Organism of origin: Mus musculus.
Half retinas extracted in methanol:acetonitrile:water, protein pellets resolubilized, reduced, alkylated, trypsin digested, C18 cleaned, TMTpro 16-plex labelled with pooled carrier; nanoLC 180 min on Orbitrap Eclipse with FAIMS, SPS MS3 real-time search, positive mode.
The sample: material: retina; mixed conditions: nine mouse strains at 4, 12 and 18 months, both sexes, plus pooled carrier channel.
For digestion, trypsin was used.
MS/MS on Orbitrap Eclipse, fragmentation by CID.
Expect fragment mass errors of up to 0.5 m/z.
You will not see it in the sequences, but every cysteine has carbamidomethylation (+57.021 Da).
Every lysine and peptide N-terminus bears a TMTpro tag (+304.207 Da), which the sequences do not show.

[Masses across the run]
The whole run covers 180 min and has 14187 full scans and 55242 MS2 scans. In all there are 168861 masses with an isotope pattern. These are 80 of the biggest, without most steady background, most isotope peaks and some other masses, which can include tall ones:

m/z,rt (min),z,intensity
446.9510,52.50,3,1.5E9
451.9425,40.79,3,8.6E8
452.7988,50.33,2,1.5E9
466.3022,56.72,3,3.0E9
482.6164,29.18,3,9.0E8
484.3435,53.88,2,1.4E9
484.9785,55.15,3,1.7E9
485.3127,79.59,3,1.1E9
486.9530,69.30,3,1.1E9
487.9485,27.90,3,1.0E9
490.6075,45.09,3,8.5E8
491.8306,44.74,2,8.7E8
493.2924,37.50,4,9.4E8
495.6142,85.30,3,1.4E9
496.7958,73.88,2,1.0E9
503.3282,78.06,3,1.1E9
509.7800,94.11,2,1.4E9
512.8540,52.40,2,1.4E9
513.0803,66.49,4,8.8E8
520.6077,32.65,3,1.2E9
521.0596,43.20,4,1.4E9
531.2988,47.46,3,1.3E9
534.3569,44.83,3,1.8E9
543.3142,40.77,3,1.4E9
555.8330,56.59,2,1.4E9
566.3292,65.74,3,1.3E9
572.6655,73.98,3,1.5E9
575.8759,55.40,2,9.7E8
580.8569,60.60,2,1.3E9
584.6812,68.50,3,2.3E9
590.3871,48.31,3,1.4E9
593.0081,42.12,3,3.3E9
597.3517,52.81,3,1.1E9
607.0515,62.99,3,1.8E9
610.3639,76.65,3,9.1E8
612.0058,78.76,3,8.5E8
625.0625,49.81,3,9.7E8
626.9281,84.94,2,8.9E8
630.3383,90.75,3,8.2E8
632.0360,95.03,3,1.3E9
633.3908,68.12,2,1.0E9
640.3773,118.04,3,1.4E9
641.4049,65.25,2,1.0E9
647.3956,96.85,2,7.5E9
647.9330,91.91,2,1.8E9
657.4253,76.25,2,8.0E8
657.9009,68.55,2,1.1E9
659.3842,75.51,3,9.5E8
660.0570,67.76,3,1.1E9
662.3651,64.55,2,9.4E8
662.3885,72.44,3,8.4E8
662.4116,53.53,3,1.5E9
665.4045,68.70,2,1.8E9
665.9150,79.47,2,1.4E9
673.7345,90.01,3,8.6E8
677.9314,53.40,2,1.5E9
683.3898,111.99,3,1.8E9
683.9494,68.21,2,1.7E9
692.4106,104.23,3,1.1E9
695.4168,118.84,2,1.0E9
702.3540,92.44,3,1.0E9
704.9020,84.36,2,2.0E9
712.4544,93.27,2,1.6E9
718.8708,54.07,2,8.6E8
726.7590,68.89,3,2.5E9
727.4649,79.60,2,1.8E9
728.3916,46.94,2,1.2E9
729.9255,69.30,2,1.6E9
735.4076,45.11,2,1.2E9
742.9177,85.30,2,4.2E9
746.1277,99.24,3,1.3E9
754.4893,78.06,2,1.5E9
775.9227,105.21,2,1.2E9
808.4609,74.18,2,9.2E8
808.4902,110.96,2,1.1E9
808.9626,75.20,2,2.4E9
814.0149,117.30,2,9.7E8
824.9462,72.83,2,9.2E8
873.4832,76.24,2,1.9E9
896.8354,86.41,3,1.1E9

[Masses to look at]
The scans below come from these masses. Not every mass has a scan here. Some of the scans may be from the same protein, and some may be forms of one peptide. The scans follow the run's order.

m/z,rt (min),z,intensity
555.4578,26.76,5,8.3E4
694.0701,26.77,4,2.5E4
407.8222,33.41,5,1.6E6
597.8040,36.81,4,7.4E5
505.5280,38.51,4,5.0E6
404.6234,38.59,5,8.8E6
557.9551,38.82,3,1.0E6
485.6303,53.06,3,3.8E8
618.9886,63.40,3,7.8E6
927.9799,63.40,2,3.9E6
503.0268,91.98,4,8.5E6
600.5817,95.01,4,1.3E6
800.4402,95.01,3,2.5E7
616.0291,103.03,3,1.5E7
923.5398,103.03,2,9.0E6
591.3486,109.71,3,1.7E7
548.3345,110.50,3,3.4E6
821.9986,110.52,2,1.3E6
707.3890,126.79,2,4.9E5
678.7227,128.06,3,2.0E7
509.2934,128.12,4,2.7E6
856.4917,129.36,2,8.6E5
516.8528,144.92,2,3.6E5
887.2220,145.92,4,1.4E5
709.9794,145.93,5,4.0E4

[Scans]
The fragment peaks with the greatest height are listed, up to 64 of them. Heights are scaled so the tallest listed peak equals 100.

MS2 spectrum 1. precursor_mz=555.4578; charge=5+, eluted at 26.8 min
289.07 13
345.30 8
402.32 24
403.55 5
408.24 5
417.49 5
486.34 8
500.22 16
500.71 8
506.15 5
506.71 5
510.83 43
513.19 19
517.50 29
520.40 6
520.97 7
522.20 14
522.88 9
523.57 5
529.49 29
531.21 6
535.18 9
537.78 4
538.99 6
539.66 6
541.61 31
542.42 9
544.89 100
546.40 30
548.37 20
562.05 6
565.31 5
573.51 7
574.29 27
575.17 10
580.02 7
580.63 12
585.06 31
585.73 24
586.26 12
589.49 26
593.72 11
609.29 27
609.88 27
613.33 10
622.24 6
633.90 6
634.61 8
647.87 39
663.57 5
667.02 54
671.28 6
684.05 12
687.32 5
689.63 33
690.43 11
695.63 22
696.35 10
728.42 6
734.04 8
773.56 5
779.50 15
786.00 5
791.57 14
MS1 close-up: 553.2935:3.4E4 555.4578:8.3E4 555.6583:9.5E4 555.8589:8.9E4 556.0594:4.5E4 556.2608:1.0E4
Hits: {"SHLAEDSQTHSADAADGSDGDLNR": "almost certain"}
Fragment ions:
289.07 13 unknown
345.30 8 y6 2+
402.32 24 y3
403.55 5 unknown
408.24 5 unknown
417.49 5 unknown
486.34 8 unknown
500.22 16 unknown
500.71 8 unknown
506.15 5 unknown
506.71 5 unknown
510.83 43 unknown
513.19 19 unknown
517.50 29 y4
520.40 6 unknown
520.97 7 unknown
522.20 14 unknown
522.88 9 b7 2+
523.57 5 unknown
529.49 29 b2
531.21 6 unknown
535.18 9 unknown
537.78 4 unknown
538.99 6 unknown
539.66 6 unknown
541.61 31 unknown
542.42 9 unknown
544.89 100 unknown
546.40 30 unknown
548.37 20 unknown
562.05 6 unknown
565.31 5 unknown
573.51 7 unknown
574.29 27 y5
575.17 10 y5 M+1
580.02 7 unknown
580.63 12 unknown
585.06 31 unknown
585.73 24 unknown
586.26 12 unknown
589.49 26 unknown
593.72 11 unknown
609.29 27 unknown
609.88 27 unknown
613.33 10 unknown
622.24 6 unknown
633.90 6 unknown
634.61 8 unknown
647.87 39 b16 3+
663.57 5 unknown
667.02 54 b17 3+
671.28 6 unknown
684.05 12 unknown
687.32 5 unknown
689.63 33 y6
690.43 11 y6 M+1
695.63 22 unknown
696.35 10 unknown
728.42 6 unknown
734.04 8 unknown
773.56 5 unknown
779.50 15 unknown
786.00 5 unknown
791.57 14 unknown

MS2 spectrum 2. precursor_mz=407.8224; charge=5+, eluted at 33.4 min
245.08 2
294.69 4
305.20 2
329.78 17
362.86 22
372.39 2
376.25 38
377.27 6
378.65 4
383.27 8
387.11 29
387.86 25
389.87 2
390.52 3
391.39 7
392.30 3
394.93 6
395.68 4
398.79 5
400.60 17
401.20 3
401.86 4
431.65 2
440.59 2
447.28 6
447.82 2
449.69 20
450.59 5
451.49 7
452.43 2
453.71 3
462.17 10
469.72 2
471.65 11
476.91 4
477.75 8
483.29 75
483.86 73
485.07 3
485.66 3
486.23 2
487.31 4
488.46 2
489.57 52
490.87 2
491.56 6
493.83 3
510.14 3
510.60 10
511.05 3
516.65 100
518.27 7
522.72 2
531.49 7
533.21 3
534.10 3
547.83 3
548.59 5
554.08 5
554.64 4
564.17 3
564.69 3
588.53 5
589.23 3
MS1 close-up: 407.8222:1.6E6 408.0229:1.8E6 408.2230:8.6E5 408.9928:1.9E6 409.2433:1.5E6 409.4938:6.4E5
Hits: {"ALVTTHHLM(ox)VHGNER": "more likely than not"}
Fragment ions:
245.08 2 unknown
294.69 4 unknown
305.20 2 unknown
329.78 17 unknown
362.86 22 unknown
372.39 2 unknown
376.25 38 b1
377.27 6 b1 M+1
378.65 4 unknown
383.27 8 unknown
387.11 29 unknown
387.86 25 unknown
389.87 2 unknown
390.52 3 unknown
391.39 7 unknown
392.30 3 unknown
394.93 6 unknown
395.68 4 unknown
398.79 5 unknown
400.60 17 unknown
401.20 3 unknown
401.86 4 unknown
431.65 2 unknown
440.59 2 unknown
447.28 6 unknown
447.82 2 unknown
449.69 20 y11 3+
450.59 5 unknown
451.49 7 unknown
452.43 2 unknown
453.71 3 unknown
462.17 10 unknown
469.72 2 unknown
471.65 11 unknown
476.91 4 unknown
477.75 8 unknown
483.29 75 y12 3+
483.86 73 unknown
485.07 3 unknown
485.66 3 unknown
486.23 2 unknown
487.31 4 unknown
488.46 2 unknown
489.57 52 b2
490.87 2 unknown
491.56 6 unknown
493.83 3 unknown
510.14 3 unknown
510.60 10 unknown
511.05 3 unknown
516.65 100 y13 3+
518.27 7 unknown
522.72 2 unknown
531.49 7 unknown
533.21 3 unknown
534.10 3 unknown
547.83 3 unknown
548.59 5 unknown
554.08 5 unknown
554.64 4 unknown
564.17 3 unknown
564.69 3 unknown
588.53 5 b3
589.23 3 unknown

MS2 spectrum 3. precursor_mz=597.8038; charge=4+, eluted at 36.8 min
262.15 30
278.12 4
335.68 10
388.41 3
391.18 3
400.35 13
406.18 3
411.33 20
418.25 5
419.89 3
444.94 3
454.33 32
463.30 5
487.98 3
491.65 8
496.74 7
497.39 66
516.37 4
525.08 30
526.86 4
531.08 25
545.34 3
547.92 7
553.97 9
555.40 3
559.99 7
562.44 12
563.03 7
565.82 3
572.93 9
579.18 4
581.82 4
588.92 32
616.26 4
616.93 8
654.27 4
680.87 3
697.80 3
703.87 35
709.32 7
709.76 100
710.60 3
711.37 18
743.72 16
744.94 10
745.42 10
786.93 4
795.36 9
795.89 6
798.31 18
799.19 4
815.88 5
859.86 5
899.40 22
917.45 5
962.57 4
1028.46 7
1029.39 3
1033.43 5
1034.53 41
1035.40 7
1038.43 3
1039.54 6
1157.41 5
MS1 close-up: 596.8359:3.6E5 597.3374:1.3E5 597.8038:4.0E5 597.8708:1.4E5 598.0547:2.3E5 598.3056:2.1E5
Hits: {"LHDEKEETSGNYDSR": "almost certain"}
Fragment ions:
262.15 30 y2
278.12 4 unknown
335.68 10 b3 2+
388.41 3 unknown
391.18 3 unknown
400.35 13 unknown
406.18 3 unknown
411.33 20 unknown
418.25 5 b1
419.89 3 unknown
444.94 3 unknown
454.33 32 unknown
463.30 5 unknown
487.98 3 unknown
491.65 8 unknown
496.74 7 unknown
497.39 66 b7 3+
516.37 4 unknown
525.08 30 unknown
526.86 4 unknown
531.08 25 b8 3+ or y11 3+
545.34 3 unknown
547.92 7 unknown
553.97 9 unknown
555.40 3 b2
559.99 7 unknown
562.44 12 unknown
563.03 7 unknown
565.82 3 unknown
572.93 9 unknown
579.18 4 unknown
581.82 4 unknown
588.92 32 unknown
616.26 4 unknown
616.93 8 unknown
654.27 4 y5
680.87 3 unknown
697.80 3 unknown
703.87 35 unknown
709.32 7 unknown
709.76 100 b13 3+
710.60 3 unknown
711.37 18 y6
743.72 16 unknown
744.94 10 unknown
745.42 10 b7 2+
786.93 4 unknown
795.36 9 y11 2+
795.89 6 unknown
798.31 18 y7
799.19 4 y7 M+1
815.88 5 unknown
859.86 5 unknown
899.40 22 y8
917.45 5 y13 2+
962.57 4 unknown
1028.46 7 y9
1029.39 3 y9 M+1
1033.43 5 unknown
1034.53 41 unknown
1035.40 7 unknown
1038.43 3 unknown
1039.54 6 unknown
1157.41 5 y10

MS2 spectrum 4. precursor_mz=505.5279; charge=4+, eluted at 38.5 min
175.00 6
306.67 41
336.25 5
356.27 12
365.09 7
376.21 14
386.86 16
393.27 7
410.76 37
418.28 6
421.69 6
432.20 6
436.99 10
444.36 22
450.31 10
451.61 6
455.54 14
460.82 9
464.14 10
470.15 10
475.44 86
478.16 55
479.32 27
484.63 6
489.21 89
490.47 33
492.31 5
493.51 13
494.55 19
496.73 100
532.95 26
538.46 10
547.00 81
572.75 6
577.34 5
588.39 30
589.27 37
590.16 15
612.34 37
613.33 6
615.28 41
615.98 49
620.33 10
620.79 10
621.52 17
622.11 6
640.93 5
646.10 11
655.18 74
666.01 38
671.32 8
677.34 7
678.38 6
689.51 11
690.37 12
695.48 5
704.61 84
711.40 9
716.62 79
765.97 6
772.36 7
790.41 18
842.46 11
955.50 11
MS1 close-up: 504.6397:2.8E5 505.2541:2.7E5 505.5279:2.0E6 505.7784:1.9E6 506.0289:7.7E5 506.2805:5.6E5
Hits: {"ALVTTHHLMVHGNER": "almost certain"}
Fragment ions:
175.00 6 y1
306.67 41 y5 2+
336.25 5 unknown
356.27 12 y6 2+
365.09 7 y9 3+
376.21 14 b1
386.86 16 unknown
393.27 7 unknown
410.76 37 y10 3+
418.28 6 y3
421.69 6 y7 2+
432.20 6 unknown
436.99 10 unknown
444.36 22 y11 3+
450.31 10 unknown
451.61 6 unknown
455.54 14 unknown
460.82 9 unknown
464.14 10 b6 2+ or b10-H2O 3+
470.15 10 unknown
475.44 86 y4
478.16 55 y8 2+ or y12 3+
479.32 27 unknown
484.63 6 unknown
489.21 89 b2
490.47 33 unknown
492.31 5 unknown
493.51 13 unknown
494.55 19 unknown
496.73 100 unknown
532.95 26 b7 2+
538.46 10 unknown
547.00 81 y9 2+
572.75 6 unknown
577.34 5 unknown
588.39 30 b3
589.27 37 b8 2+
590.16 15 unknown
612.34 37 y5
613.33 6 y5 M+1
615.28 41 y10 2+
615.98 49 unknown
620.33 10 unknown
620.79 10 unknown
621.52 17 unknown
622.11 6 unknown
640.93 5 unknown
646.10 11 b9-H2O 2+
655.18 74 b9 2+
666.01 38 y11 2+
671.32 8 b4-H2O
677.34 7 unknown
678.38 6 unknown
689.51 11 b4
690.37 12 unknown
695.48 5 b10-H2O 2+
704.61 84 b10 2+
711.40 9 y6
716.62 79 y12 2+
765.97 6 y13 2+
772.36 7 unknown
790.41 18 b5
842.46 11 y7
955.50 11 y8

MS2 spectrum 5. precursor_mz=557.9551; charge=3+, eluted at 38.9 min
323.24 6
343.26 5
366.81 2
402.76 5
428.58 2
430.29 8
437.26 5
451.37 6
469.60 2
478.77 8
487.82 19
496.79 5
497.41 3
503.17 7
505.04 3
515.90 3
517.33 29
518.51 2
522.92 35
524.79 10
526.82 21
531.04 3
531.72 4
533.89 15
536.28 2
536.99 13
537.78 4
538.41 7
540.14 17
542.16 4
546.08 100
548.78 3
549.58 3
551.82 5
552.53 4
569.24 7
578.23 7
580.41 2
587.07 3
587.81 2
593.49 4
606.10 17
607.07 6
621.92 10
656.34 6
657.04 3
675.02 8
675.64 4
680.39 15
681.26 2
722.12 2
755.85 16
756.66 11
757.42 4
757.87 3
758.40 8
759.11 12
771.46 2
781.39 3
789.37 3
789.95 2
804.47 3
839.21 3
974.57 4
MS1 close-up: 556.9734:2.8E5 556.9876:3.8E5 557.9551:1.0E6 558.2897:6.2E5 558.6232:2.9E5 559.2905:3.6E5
Hits: {"ETAPTSTYSSPAR": "almost certain"}
Fragment ions:
323.24 6 unknown
343.26 5 y3
366.81 2 unknown
402.76 5 unknown
428.58 2 unknown
430.29 8 y4
437.26 5 unknown
451.37 6 unknown
469.60 2 unknown
478.77 8 unknown
487.82 19 b7-H2O 2+
496.79 5 unknown
497.41 3 unknown
503.17 7 unknown
505.04 3 unknown
515.90 3 unknown
517.33 29 y5
518.51 2 y5 M+1
522.92 35 unknown
524.79 10 y10-H2O 2+
526.82 21 unknown
531.04 3 unknown
531.72 4 unknown
533.89 15 y10 2+
536.28 2 unknown
536.99 13 unknown
537.78 4 unknown
538.41 7 unknown
540.14 17 unknown
542.16 4 unknown
546.08 100 unknown
548.78 3 unknown
549.58 3 unknown
551.82 5 unknown
552.53 4 unknown
569.24 7 unknown
578.23 7 unknown
580.41 2 unknown
587.07 3 unknown
587.81 2 unknown
593.49 4 unknown
606.10 17 unknown
607.07 6 unknown
621.92 10 b9 2+
656.34 6 unknown
657.04 3 unknown
675.02 8 unknown
675.64 4 unknown
680.39 15 y6
681.26 2 y6 M+1
722.12 2 unknown
755.85 16 unknown
756.66 11 unknown
757.42 4 unknown
757.87 3 unknown
758.40 8 unknown
759.11 12 unknown
771.46 2 unknown
781.39 3 y7
789.37 3 unknown
789.95 2 unknown
804.47 3 b5
839.21 3 unknown
974.57 4 unknown

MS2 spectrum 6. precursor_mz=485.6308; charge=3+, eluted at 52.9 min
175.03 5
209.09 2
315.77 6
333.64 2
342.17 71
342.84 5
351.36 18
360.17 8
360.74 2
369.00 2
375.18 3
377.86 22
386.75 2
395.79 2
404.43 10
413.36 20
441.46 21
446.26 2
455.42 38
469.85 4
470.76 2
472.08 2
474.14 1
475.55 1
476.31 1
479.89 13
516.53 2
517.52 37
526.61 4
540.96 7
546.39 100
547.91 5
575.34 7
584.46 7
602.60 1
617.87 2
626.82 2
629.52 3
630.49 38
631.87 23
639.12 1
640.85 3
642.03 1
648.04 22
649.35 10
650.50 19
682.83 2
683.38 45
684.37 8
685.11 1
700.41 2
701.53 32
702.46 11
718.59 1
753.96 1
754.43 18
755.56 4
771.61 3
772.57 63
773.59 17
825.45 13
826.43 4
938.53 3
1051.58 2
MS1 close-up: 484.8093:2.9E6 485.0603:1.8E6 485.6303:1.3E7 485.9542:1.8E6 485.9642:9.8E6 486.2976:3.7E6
Hits: {"VLIAAHGNSLR": "almost certain"}
Fragment ions:
175.03 5 y1
209.09 2 unknown
315.77 6 unknown
333.64 2 unknown
342.17 71 y6 2+
342.84 5 unknown
351.36 18 y10 3+ or b4 2+
360.17 8 unknown
360.74 2 unknown
369.00 2 unknown
375.18 3 y3
377.86 22 y7 2+ or b5-H2O 2+
386.75 2 b5 2+
395.79 2 unknown
404.43 10 b1 or y8-H2O 2+
413.36 20 y8 2+
441.46 21 unknown
446.26 2 unknown
455.42 38 b6 2+
469.85 4 y9 2+
470.76 2 unknown
472.08 2 unknown
474.14 1 unknown
475.55 1 unknown
476.31 1 unknown
479.89 13 p-H2O 3+
516.53 2 unknown
517.52 37 b2 or y10-H2O 2+
526.61 4 y10 2+
540.96 7 b8 2+
546.39 100 y5
547.91 5 unknown
575.34 7 b9-H2O 2+
584.46 7 b9 2+
602.60 1 unknown
617.87 2 unknown
626.82 2 unknown
629.52 3 unknown
630.49 38 b3
631.87 23 b10-H2O 2+
639.12 1 unknown
640.85 3 b10 2+
642.03 1 unknown
648.04 22 unknown
649.35 10 unknown
650.50 19 unknown
682.83 2 unknown
683.38 45 y6
684.37 8 y6 M+1
685.11 1 unknown
700.41 2 unknown
701.53 32 b4
702.46 11 b4 M+1
718.59 1 unknown
753.96 1 unknown
754.43 18 y7
755.56 4 y7 M+1
771.61 3 unknown
772.57 63 b5
773.59 17 b5 M+1
825.45 13 y8
826.43 4 y8 M+1
938.53 3 y9
1051.58 2 y10

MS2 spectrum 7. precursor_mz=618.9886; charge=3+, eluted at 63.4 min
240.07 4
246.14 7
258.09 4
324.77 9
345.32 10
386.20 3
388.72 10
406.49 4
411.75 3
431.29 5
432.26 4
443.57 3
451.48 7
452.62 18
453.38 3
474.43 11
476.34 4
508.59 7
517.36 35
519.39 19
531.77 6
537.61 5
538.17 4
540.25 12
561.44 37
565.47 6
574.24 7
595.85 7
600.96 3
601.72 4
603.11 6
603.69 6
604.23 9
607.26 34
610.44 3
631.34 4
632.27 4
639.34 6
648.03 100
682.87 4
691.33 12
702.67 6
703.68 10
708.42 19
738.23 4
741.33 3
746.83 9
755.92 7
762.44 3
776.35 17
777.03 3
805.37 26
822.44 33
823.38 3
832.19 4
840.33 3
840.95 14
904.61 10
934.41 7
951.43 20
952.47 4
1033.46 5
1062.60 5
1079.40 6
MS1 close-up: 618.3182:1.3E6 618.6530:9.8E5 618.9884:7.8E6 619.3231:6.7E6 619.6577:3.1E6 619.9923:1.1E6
Hits: {"TLEQQENFSEVAR": "almost certain"}
Fragment ions:
240.07 4 unknown
246.14 7 y2
258.09 4 unknown
324.77 9 b3 2+
345.32 10 y3
386.20 3 unknown
388.72 10 b4 2+
406.49 4 b1
411.75 3 y7 2+
431.29 5 unknown
432.26 4 unknown
443.57 3 unknown
451.48 7 unknown
452.62 18 unknown
453.38 3 unknown
474.43 11 y4
476.34 4 y8 2+
508.59 7 unknown
517.36 35 b6 2+
519.39 19 b2
531.77 6 unknown
537.61 5 unknown
538.17 4 unknown
540.25 12 y9 2+
561.44 37 y5
565.47 6 unknown
574.24 7 unknown
595.85 7 unknown
600.96 3 unknown
601.72 4 unknown
603.11 6 unknown
603.69 6 unknown
604.23 9 y10 2+
607.26 34 unknown
610.44 3 unknown
631.34 4 unknown
632.27 4 unknown
639.34 6 unknown
648.03 100 b8 2+
682.87 4 unknown
691.33 12 b9 2+ or y6-NH3
702.67 6 unknown
703.68 10 unknown
708.42 19 y6
738.23 4 unknown
741.33 3 unknown
746.83 9 b10-H2O 2+
755.92 7 b10 2+
762.44 3 unknown
776.35 17 b4
777.03 3 unknown
805.37 26 b11 2+ or y7-NH3
822.44 33 y7
823.38 3 y7 M+1
832.19 4 unknown
840.33 3 unknown
840.95 14 b12 2+
904.61 10 b5
934.41 7 unknown
951.43 20 y8
952.47 4 y8 M+1
1033.46 5 b6
1062.60 5 unknown
1079.40 6 unknown

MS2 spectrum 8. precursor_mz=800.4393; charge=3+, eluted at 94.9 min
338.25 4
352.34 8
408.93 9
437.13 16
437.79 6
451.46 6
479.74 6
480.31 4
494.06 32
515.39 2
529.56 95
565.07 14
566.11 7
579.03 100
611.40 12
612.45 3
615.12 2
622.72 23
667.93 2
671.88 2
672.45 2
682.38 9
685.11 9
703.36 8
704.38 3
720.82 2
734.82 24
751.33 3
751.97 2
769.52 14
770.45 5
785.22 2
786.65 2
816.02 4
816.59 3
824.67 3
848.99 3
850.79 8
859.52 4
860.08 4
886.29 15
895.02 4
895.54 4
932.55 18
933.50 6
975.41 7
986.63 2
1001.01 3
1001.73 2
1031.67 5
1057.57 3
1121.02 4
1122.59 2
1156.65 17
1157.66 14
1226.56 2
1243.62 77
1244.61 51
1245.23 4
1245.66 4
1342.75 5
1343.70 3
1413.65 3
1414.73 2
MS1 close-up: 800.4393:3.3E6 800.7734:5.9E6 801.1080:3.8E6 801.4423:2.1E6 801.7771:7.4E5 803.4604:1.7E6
Hits: {"GFGHIGIAVPDVYSACK": "almost certain"}
Fragment ions:
338.25 4 unknown
352.34 8 b4 2+
408.93 9 b5 2+
437.13 16 b6 2+
437.79 6 unknown
451.46 6 y1
479.74 6 unknown
480.31 4 unknown
494.06 32 b7 2+
515.39 2 unknown
529.56 95 b8 2+
565.07 14 unknown
566.11 7 unknown
579.03 100 b9 2+
611.40 12 y2
612.45 3 y2 M+1
615.12 2 unknown
622.72 23 y8 2+
667.93 2 unknown
671.88 2 y9 2+
672.45 2 unknown
682.38 9 y3
685.11 9 b11 2+
703.36 8 b4
704.38 3 b4 M+1
720.82 2 unknown
734.82 24 b12 2+
751.33 3 y4-H2O
751.97 2 unknown
769.52 14 y4
770.45 5 y4 M+1
785.22 2 unknown
786.65 2 unknown
816.02 4 b13 2+
816.59 3 b5
824.67 3 unknown
848.99 3 y13 2+
850.79 8 unknown
859.52 4 b14 2+
860.08 4 unknown
886.29 15 b15-H2O 2+
895.02 4 b15 2+
895.54 4 unknown
932.55 18 y5
933.50 6 y5 M+1
975.41 7 unknown
986.63 2 b7
1001.01 3 unknown
1001.73 2 unknown
1031.67 5 y6
1057.57 3 b8
1121.02 4 unknown
1122.59 2 unknown
1156.65 17 b9
1157.66 14 b9 M+1
1226.56 2 unknown
1243.62 77 y8
1244.61 51 y8 M+1
1245.23 4 unknown
1245.66 4 unknown
1342.75 5 y9
1343.70 3 y9 M+1
1413.65 3 y10
1414.73 2 y10 M+1

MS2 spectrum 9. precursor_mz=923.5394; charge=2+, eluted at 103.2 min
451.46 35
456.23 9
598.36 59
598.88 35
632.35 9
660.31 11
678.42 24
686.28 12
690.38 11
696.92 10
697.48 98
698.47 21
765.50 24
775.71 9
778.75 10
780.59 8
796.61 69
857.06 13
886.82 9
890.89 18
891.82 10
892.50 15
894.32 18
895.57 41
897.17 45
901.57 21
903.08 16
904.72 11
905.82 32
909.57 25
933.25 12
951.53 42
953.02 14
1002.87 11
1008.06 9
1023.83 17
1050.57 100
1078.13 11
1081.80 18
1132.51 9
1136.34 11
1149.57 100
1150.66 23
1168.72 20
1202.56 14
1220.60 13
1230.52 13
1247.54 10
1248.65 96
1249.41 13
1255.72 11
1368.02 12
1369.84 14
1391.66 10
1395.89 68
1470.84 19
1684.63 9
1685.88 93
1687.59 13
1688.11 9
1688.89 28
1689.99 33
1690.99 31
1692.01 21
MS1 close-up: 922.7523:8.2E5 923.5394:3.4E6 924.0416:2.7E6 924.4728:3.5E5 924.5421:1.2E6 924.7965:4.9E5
Hits: {"ATNSSWVVVFK": "almost certain"}
Fragment ions:
451.46 35 y1
456.23 9 unknown
598.36 59 y2
598.88 35 unknown
632.35 9 unknown
660.31 11 b4-H2O
678.42 24 b4
686.28 12 unknown
690.38 11 unknown
696.92 10 unknown
697.48 98 y3
698.47 21 y3 M+1
765.50 24 b5
775.71 9 unknown
778.75 10 unknown
780.59 8 unknown
796.61 69 y4
857.06 13 unknown
886.82 9 unknown
890.89 18 unknown
891.82 10 unknown
892.50 15 unknown
894.32 18 unknown
895.57 41 y5
897.17 45 unknown
901.57 21 unknown
903.08 16 unknown
904.72 11 unknown
905.82 32 unknown
909.57 25 unknown
933.25 12 unknown
951.53 42 b6
953.02 14 unknown
1002.87 11 unknown
1008.06 9 unknown
1023.83 17 unknown
1050.57 100 b7
1078.13 11 unknown
1081.80 18 y6
1132.51 9 b8-NH3
1136.34 11 unknown
1149.57 100 b8
1150.66 23 b8 M+1
1168.72 20 y7
1202.56 14 unknown
1220.60 13 unknown
1230.52 13 unknown
1247.54 10 unknown
1248.65 96 b9
1249.41 13 unknown
1255.72 11 y8
1368.02 12 unknown
1369.84 14 y9
1391.66 10 unknown
1395.89 68 b10
1470.84 19 y10
1684.63 9 unknown
1685.88 93 unknown
1687.59 13 unknown
1688.11 9 unknown
1688.89 28 unknown
1689.99 33 unknown
1690.99 31 unknown
1692.01 21 unknown

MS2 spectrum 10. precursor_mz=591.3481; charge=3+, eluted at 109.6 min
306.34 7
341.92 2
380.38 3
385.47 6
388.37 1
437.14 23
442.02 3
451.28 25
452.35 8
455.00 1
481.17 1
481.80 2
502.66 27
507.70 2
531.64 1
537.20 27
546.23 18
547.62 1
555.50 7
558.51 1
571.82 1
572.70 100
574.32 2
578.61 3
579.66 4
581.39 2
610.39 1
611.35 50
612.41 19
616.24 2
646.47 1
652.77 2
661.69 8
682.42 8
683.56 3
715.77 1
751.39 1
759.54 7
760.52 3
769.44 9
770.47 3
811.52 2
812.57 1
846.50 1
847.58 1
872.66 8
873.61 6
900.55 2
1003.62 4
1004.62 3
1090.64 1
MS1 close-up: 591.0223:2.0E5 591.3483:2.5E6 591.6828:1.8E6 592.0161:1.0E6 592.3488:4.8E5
Hits: {"EVLLLMSACK": "almost certain"}
Fragment ions:
306.34 7 y2 2+
341.92 2 y3 2+
380.38 3 unknown
385.47 6 y4 2+
388.37 1 unknown
437.14 23 b5 2+
442.02 3 unknown
451.28 25 unknown
452.35 8 unknown
455.00 1 unknown
481.17 1 unknown
481.80 2 unknown
502.66 27 b6 2+
507.70 2 unknown
531.64 1 unknown
537.20 27 b7-H2O 2+ or b7-NH3 2+
546.23 18 b7 2+
547.62 1 unknown
555.50 7 unknown
558.51 1 unknown
571.82 1 unknown
572.70 100 b8-H2O 2+
574.32 2 unknown
578.61 3 unknown
579.66 4 unknown
581.39 2 unknown
610.39 1 unknown
611.35 50 y2
612.41 19 y2 M+1
616.24 2 unknown
646.47 1 unknown
652.77 2 unknown
661.69 8 b9 2+ or y9-NH3 2+
682.42 8 y3
683.56 3 y3 M+1
715.77 1 unknown
751.39 1 unknown
759.54 7 b4
760.52 3 b4 M+1
769.44 9 y4
770.47 3 y4 M+1
811.52 2 unknown
812.57 1 unknown
846.50 1 unknown
847.58 1 unknown
872.66 8 b5
873.61 6 b5 M+1
900.55 2 unknown
1003.62 4 b6
1004.62 3 b6 M+1
1090.64 1 b7

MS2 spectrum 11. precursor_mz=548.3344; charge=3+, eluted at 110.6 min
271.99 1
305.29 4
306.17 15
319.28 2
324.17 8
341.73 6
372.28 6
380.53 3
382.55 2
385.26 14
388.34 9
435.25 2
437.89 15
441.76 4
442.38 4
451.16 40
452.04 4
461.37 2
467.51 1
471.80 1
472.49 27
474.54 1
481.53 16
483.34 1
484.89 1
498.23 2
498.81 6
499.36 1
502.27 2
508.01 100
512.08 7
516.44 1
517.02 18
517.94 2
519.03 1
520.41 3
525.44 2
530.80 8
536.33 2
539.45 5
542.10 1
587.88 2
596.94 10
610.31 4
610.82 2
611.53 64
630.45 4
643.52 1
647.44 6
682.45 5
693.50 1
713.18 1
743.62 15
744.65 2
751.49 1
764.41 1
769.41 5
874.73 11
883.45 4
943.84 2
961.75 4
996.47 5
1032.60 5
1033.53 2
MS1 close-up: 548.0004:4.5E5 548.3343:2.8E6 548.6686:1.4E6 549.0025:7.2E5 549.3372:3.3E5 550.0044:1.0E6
Relative to scan 10, the neutral mass is about 129.04 Da lighter. Recurring here: scan 10's y2, y2 2+, y3, y3 2+, y4 and y4 2+. Shifted by that mass, divided by the ion's charge: that scan's b4 to 630.45 (b3 here), b5 to 743.62 (b4 here), b5 2+ to 372.28 (b4 2+ here), b6 to 874.73 (b5 here), b6 2+ to 437.89 (b5 2+ here).
Hits: {"VLLLMSACK": "almost certain"}
Fragment ions:
271.99 1 unknown
305.29 4 unknown
306.17 15 y2 2+
319.28 2 unknown
324.17 8 unknown
341.73 6 y3 2+
372.28 6 b4 2+
380.53 3 unknown
382.55 2 unknown
385.26 14 y4 2+
388.34 9 unknown
435.25 2 unknown
437.89 15 b5 2+
441.76 4 y5-H2O 2+
442.38 4 unknown
451.16 40 y1 or y5 2+
452.04 4 unknown
461.37 2 unknown
467.51 1 unknown
471.80 1 unknown
472.49 27 b6-H2O 2+
474.54 1 unknown
481.53 16 b6 2+
483.34 1 unknown
484.89 1 unknown
498.23 2 unknown
498.81 6 unknown
499.36 1 unknown
502.27 2 unknown
508.01 100 unknown
512.08 7 unknown
516.44 1 unknown
517.02 18 b7 2+
517.94 2 unknown
519.03 1 unknown
520.41 3 unknown
525.44 2 unknown
530.80 8 unknown
536.33 2 unknown
539.45 5 unknown
542.10 1 unknown
587.88 2 b8-H2O 2+
596.94 10 b8 2+
610.31 4 unknown
610.82 2 unknown
611.53 64 y2
630.45 4 b3
643.52 1 unknown
647.44 6 unknown
682.45 5 y3
693.50 1 unknown
713.18 1 unknown
743.62 15 b4
744.65 2 b4 M+1
751.49 1 unknown
764.41 1 unknown
769.41 5 y4
874.73 11 b5
883.45 4 y5-NH3
943.84 2 unknown
961.75 4 b6
996.47 5 unknown
1032.60 5 b7
1033.53 2 b7 M+1

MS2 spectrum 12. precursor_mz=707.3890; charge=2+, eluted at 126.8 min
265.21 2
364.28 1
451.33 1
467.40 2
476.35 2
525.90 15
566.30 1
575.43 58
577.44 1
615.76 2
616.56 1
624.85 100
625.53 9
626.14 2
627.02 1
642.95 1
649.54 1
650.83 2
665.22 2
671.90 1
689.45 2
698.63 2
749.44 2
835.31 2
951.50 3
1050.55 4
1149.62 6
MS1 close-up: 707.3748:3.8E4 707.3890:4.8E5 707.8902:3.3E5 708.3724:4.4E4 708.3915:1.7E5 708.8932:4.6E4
Against scan 9, this peptide measures about 432.30 Da lighter. Recurring here: that scan's b6, b7 and b8. Shifted by that mass: scan 9's y3 to 265.21 (y2 here), y4 to 364.28 (y3 here).
Hits: {"ATNSSWVVVF": "highly likely"}
Fragment ions:
265.21 2 y2
364.28 1 y3
451.33 1 unknown
467.40 2 unknown
476.35 2 unknown
525.90 15 b7 2+
566.30 1 unknown
575.43 58 unknown
577.44 1 unknown
615.76 2 unknown
616.56 1 unknown
624.85 100 unknown
625.53 9 unknown
626.14 2 unknown
627.02 1 unknown
642.95 1 unknown
649.54 1 unknown
650.83 2 unknown
665.22 2 unknown
671.90 1 unknown
689.45 2 unknown
698.63 2 p-H2O 2+
749.44 2 unknown
835.31 2 unknown
951.50 3 b6
1050.55 4 b7
1149.62 6 b8

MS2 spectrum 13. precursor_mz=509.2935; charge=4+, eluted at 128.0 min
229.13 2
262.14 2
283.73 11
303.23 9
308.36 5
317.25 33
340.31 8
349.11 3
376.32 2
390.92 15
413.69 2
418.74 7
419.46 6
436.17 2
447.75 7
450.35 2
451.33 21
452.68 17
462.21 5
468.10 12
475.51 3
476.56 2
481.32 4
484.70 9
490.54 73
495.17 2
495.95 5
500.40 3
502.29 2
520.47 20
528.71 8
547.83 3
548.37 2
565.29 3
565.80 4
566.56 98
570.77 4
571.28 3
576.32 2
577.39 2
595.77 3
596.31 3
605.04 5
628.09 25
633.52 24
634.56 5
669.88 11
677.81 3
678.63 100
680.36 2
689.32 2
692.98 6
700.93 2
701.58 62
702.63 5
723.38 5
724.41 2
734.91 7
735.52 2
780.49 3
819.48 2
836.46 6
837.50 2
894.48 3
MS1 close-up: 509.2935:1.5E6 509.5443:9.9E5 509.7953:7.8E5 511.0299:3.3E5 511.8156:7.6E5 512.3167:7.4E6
Hits: {"NTLFNLSNFLDK": "almost certain"}
Fragment ions:
229.13 2 unknown
262.14 2 unknown
283.73 11 y2 2+
303.23 9 unknown
308.36 5 unknown
317.25 33 b3 2+
340.31 8 y3 2+
349.11 3 unknown
376.32 2 unknown
390.92 15 b4 2+
413.69 2 unknown
418.74 7 unknown
419.46 6 b1
436.17 2 unknown
447.75 7 unknown
450.35 2 unknown
451.33 21 y1
452.68 17 unknown
462.21 5 unknown
468.10 12 unknown
475.51 3 unknown
476.56 2 unknown
481.32 4 unknown
484.70 9 unknown
490.54 73 unknown
495.17 2 unknown
495.95 5 unknown
500.40 3 unknown
502.29 2 unknown
520.47 20 b2
528.71 8 unknown
547.83 3 unknown
548.37 2 unknown
565.29 3 unknown
565.80 4 unknown
566.56 98 y2
570.77 4 unknown
571.28 3 unknown
576.32 2 unknown
577.39 2 unknown
595.77 3 unknown
596.31 3 unknown
605.04 5 b8 2+
628.09 25 y8 2+
633.52 24 b3
634.56 5 b3 M+1
669.88 11 unknown
677.81 3 unknown
678.63 100 b9 2+
680.36 2 unknown
689.32 2 unknown
692.98 6 unknown
700.93 2 unknown
701.58 62 y9 2+
702.63 5 unknown
723.38 5 unknown
724.41 2 unknown
734.91 7 unknown
735.52 2 unknown
780.49 3 b4
819.48 2 unknown
836.46 6 unknown
837.50 2 unknown
894.48 3 b5

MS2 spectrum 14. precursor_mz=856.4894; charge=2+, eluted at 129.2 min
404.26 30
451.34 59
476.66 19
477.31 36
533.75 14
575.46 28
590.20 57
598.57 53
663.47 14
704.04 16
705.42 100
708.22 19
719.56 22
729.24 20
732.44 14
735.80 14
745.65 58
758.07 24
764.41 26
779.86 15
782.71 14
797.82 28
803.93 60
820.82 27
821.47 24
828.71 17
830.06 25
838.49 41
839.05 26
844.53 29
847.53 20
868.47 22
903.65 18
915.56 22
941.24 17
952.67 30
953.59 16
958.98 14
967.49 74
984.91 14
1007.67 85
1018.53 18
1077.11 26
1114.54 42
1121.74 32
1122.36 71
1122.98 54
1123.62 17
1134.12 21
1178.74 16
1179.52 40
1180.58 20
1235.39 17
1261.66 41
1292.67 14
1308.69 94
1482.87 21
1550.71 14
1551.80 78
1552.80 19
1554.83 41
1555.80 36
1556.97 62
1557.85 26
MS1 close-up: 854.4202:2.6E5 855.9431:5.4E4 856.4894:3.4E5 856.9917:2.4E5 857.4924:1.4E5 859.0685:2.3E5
Hits: {"VWDYVFFK": "almost certain"}
Fragment ions:
404.26 30 b1
451.34 59 y1
476.66 19 unknown
477.31 36 unknown
533.75 14 unknown
575.46 28 unknown
590.20 57 unknown
598.57 53 y2
663.47 14 unknown
704.04 16 unknown
705.42 100 b3
708.22 19 unknown
719.56 22 unknown
729.24 20 unknown
732.44 14 unknown
735.80 14 unknown
745.65 58 y3
758.07 24 unknown
764.41 26 unknown
779.86 15 unknown
782.71 14 unknown
797.82 28 unknown
803.93 60 unknown
820.82 27 unknown
821.47 24 unknown
828.71 17 unknown
830.06 25 unknown
838.49 41 unknown
839.05 26 unknown
844.53 29 y4
847.53 20 p-H2O 2+
868.47 22 b4
903.65 18 unknown
915.56 22 unknown
941.24 17 unknown
952.67 30 unknown
953.59 16 unknown
958.98 14 unknown
967.49 74 b5
984.91 14 unknown
1007.67 85 y5
1018.53 18 unknown
1077.11 26 unknown
1114.54 42 b6
1121.74 32 unknown
1122.36 71 unknown
1122.98 54 unknown
1123.62 17 unknown
1134.12 21 unknown
1178.74 16 unknown
1179.52 40 unknown
1180.58 20 unknown
1235.39 17 unknown
1261.66 41 b7
1292.67 14 unknown
1308.69 94 y7
1482.87 21 unknown
1550.71 14 unknown
1551.80 78 unknown
1552.80 19 unknown
1554.83 41 unknown
1555.80 36 unknown
1556.97 62 unknown
1557.85 26 unknown

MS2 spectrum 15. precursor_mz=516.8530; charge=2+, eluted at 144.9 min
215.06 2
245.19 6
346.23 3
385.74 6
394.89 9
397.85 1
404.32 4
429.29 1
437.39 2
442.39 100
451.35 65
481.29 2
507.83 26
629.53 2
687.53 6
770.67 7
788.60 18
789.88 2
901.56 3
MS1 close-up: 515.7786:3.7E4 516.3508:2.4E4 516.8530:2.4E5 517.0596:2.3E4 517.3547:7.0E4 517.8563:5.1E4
Hits: {"VLGLTLL": "almost certain"}
Fragment ions:
215.06 2 unknown
245.19 6 y2
346.23 3 y3
385.74 6 unknown
394.89 9 unknown
397.85 1 unknown
404.32 4 b1
429.29 1 unknown
437.39 2 unknown
442.39 100 unknown
451.35 65 unknown
481.29 2 unknown
507.83 26 p-H2O 2+
629.53 2 y6
687.53 6 b4
770.67 7 b5-H2O
788.60 18 b5
789.88 2 unknown
901.56 3 b6

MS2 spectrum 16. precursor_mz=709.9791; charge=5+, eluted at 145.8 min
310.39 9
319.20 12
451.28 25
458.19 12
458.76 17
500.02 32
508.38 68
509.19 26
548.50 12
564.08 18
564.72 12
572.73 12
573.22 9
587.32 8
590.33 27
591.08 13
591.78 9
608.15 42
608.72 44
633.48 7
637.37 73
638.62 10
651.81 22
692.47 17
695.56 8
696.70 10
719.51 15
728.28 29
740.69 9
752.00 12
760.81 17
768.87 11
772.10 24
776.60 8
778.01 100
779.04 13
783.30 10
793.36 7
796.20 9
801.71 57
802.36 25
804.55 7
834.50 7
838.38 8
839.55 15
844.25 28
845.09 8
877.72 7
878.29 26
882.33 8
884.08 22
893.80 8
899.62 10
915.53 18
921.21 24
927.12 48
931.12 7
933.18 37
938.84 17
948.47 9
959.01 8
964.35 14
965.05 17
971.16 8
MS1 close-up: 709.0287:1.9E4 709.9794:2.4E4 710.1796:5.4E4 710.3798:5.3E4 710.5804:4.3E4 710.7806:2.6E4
Hits: {"GDIPDLTQAPSSLMETLEQHLNTLEGK": "highly likely"}
Fragment ions:
310.39 9 unknown
319.20 12 y3 2+
451.28 25 y1
458.19 12 unknown
458.76 17 unknown
500.02 32 unknown
508.38 68 y2
509.19 26 y2 M+1
548.50 12 unknown
564.08 18 unknown
564.72 12 unknown
572.73 12 unknown
573.22 9 unknown
587.32 8 unknown
590.33 27 b3
591.08 13 unknown
591.78 9 unknown
608.15 42 unknown
608.72 44 unknown
633.48 7 unknown
637.37 73 y3
638.62 10 unknown
651.81 22 unknown
692.47 17 unknown
695.56 8 unknown
696.70 10 unknown
719.51 15 unknown
728.28 29 unknown
740.69 9 unknown
752.00 12 unknown
760.81 17 unknown
768.87 11 unknown
772.10 24 unknown
776.60 8 unknown
778.01 100 y18 3+
779.04 13 unknown
783.30 10 unknown
793.36 7 y11 2+
796.20 9 unknown
801.71 57 y19 3+
802.36 25 b5
804.55 7 unknown
834.50 7 y5-NH3
838.38 8 unknown
839.55 15 unknown
844.25 28 y20 3+ or y12 2+
845.09 8 unknown
877.72 7 unknown
878.29 26 unknown
882.33 8 unknown
884.08 22 unknown
893.80 8 unknown
899.62 10 unknown
915.53 18 b6
921.21 24 unknown
927.12 48 unknown
931.12 7 unknown
933.18 37 unknown
938.84 17 unknown
948.47 9 unknown
959.01 8 unknown
964.35 14 unknown
965.05 17 unknown
971.16 8 unknown

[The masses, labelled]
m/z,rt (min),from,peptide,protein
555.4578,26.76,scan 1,SHLAEDSQTHSADAADGSDGDLNR,Ank2
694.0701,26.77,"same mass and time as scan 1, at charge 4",SHLAEDSQTHSADAADGSDGDLNR,Ank2
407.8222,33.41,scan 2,ALVTTHHLM(ox)VHGNER (uncertain),"Snap91, if the peptide is right"
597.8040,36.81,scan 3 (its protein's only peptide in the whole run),LHDEKEETSGNYDSR,Diaph1 (rests on one peptide)
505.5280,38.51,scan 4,ALVTTHHLMVHGNER,Snap91
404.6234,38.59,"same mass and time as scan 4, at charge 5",ALVTTHHLMVHGNER,Snap91
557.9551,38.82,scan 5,ETAPTSTYSSPAR,Hspa12a
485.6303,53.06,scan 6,VLIAAHGNSLR,Pgam1 (or a close relative)
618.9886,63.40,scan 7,TLEQQENFSEVAR,Ank2
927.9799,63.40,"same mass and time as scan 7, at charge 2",TLEQQENFSEVAR,Ank2
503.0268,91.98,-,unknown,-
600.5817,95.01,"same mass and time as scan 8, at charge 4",GFGHIGIAVPDVYSACK,Glo1
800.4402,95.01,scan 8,GFGHIGIAVPDVYSACK,Glo1
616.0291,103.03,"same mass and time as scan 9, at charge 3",ATNSSWVVVFK,Snap91
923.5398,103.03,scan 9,ATNSSWVVVFK,Snap91
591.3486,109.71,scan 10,EVLLLMSACK,Synpr
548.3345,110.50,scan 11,VLLLMSACK,Synpr
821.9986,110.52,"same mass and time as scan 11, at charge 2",VLLLMSACK,Synpr
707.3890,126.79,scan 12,ATNSSWVVVF,Snap91
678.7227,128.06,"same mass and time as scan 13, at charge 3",NTLFNLSNFLDK,Snap91 (or a close relative)
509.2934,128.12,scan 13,NTLFNLSNFLDK,Snap91 (or a close relative)
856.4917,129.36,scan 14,VWDYVFFK,Lars1
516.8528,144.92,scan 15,VLGLTLL,Glo1 (or a close relative)
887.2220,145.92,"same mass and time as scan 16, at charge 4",GDIPDLTQAPSSLMETLEQHLNTLEGK,Snap91
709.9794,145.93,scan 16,GDIPDLTQAPSSLMETLEQHLNTLEGK,Snap91

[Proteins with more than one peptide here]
- Scans 1 and 7: 2 peptides of Ankyrin-2 (Ank2, Q8C8R3). These scans cover residues 1324-1336 and 2701-2724 of its 3898 residues.
- Scans 4, 9, 12, 13 and 16: 5 peptides of Clathrin coat assembly protein AP180 (Snap91, Q61548). These scans cover residues 67-92, 101-112 and 262-288 of its 901 residues. 1 of the peptides could also come from a close relative. Scan 2 may belong here too.
- Scans 8 and 15: 2 peptides of Lactoylglutathione lyase (Glo1, Q9CPU0). These scans cover residues 52-58 and 124-140 of its 184 residues. 1 of the peptides could also come from a close relative.
- Scans 10 and 11: 2 peptides of Synaptoporin (Synpr, Q8BGN8). These scans cover residues 150-159 of its 265 residues.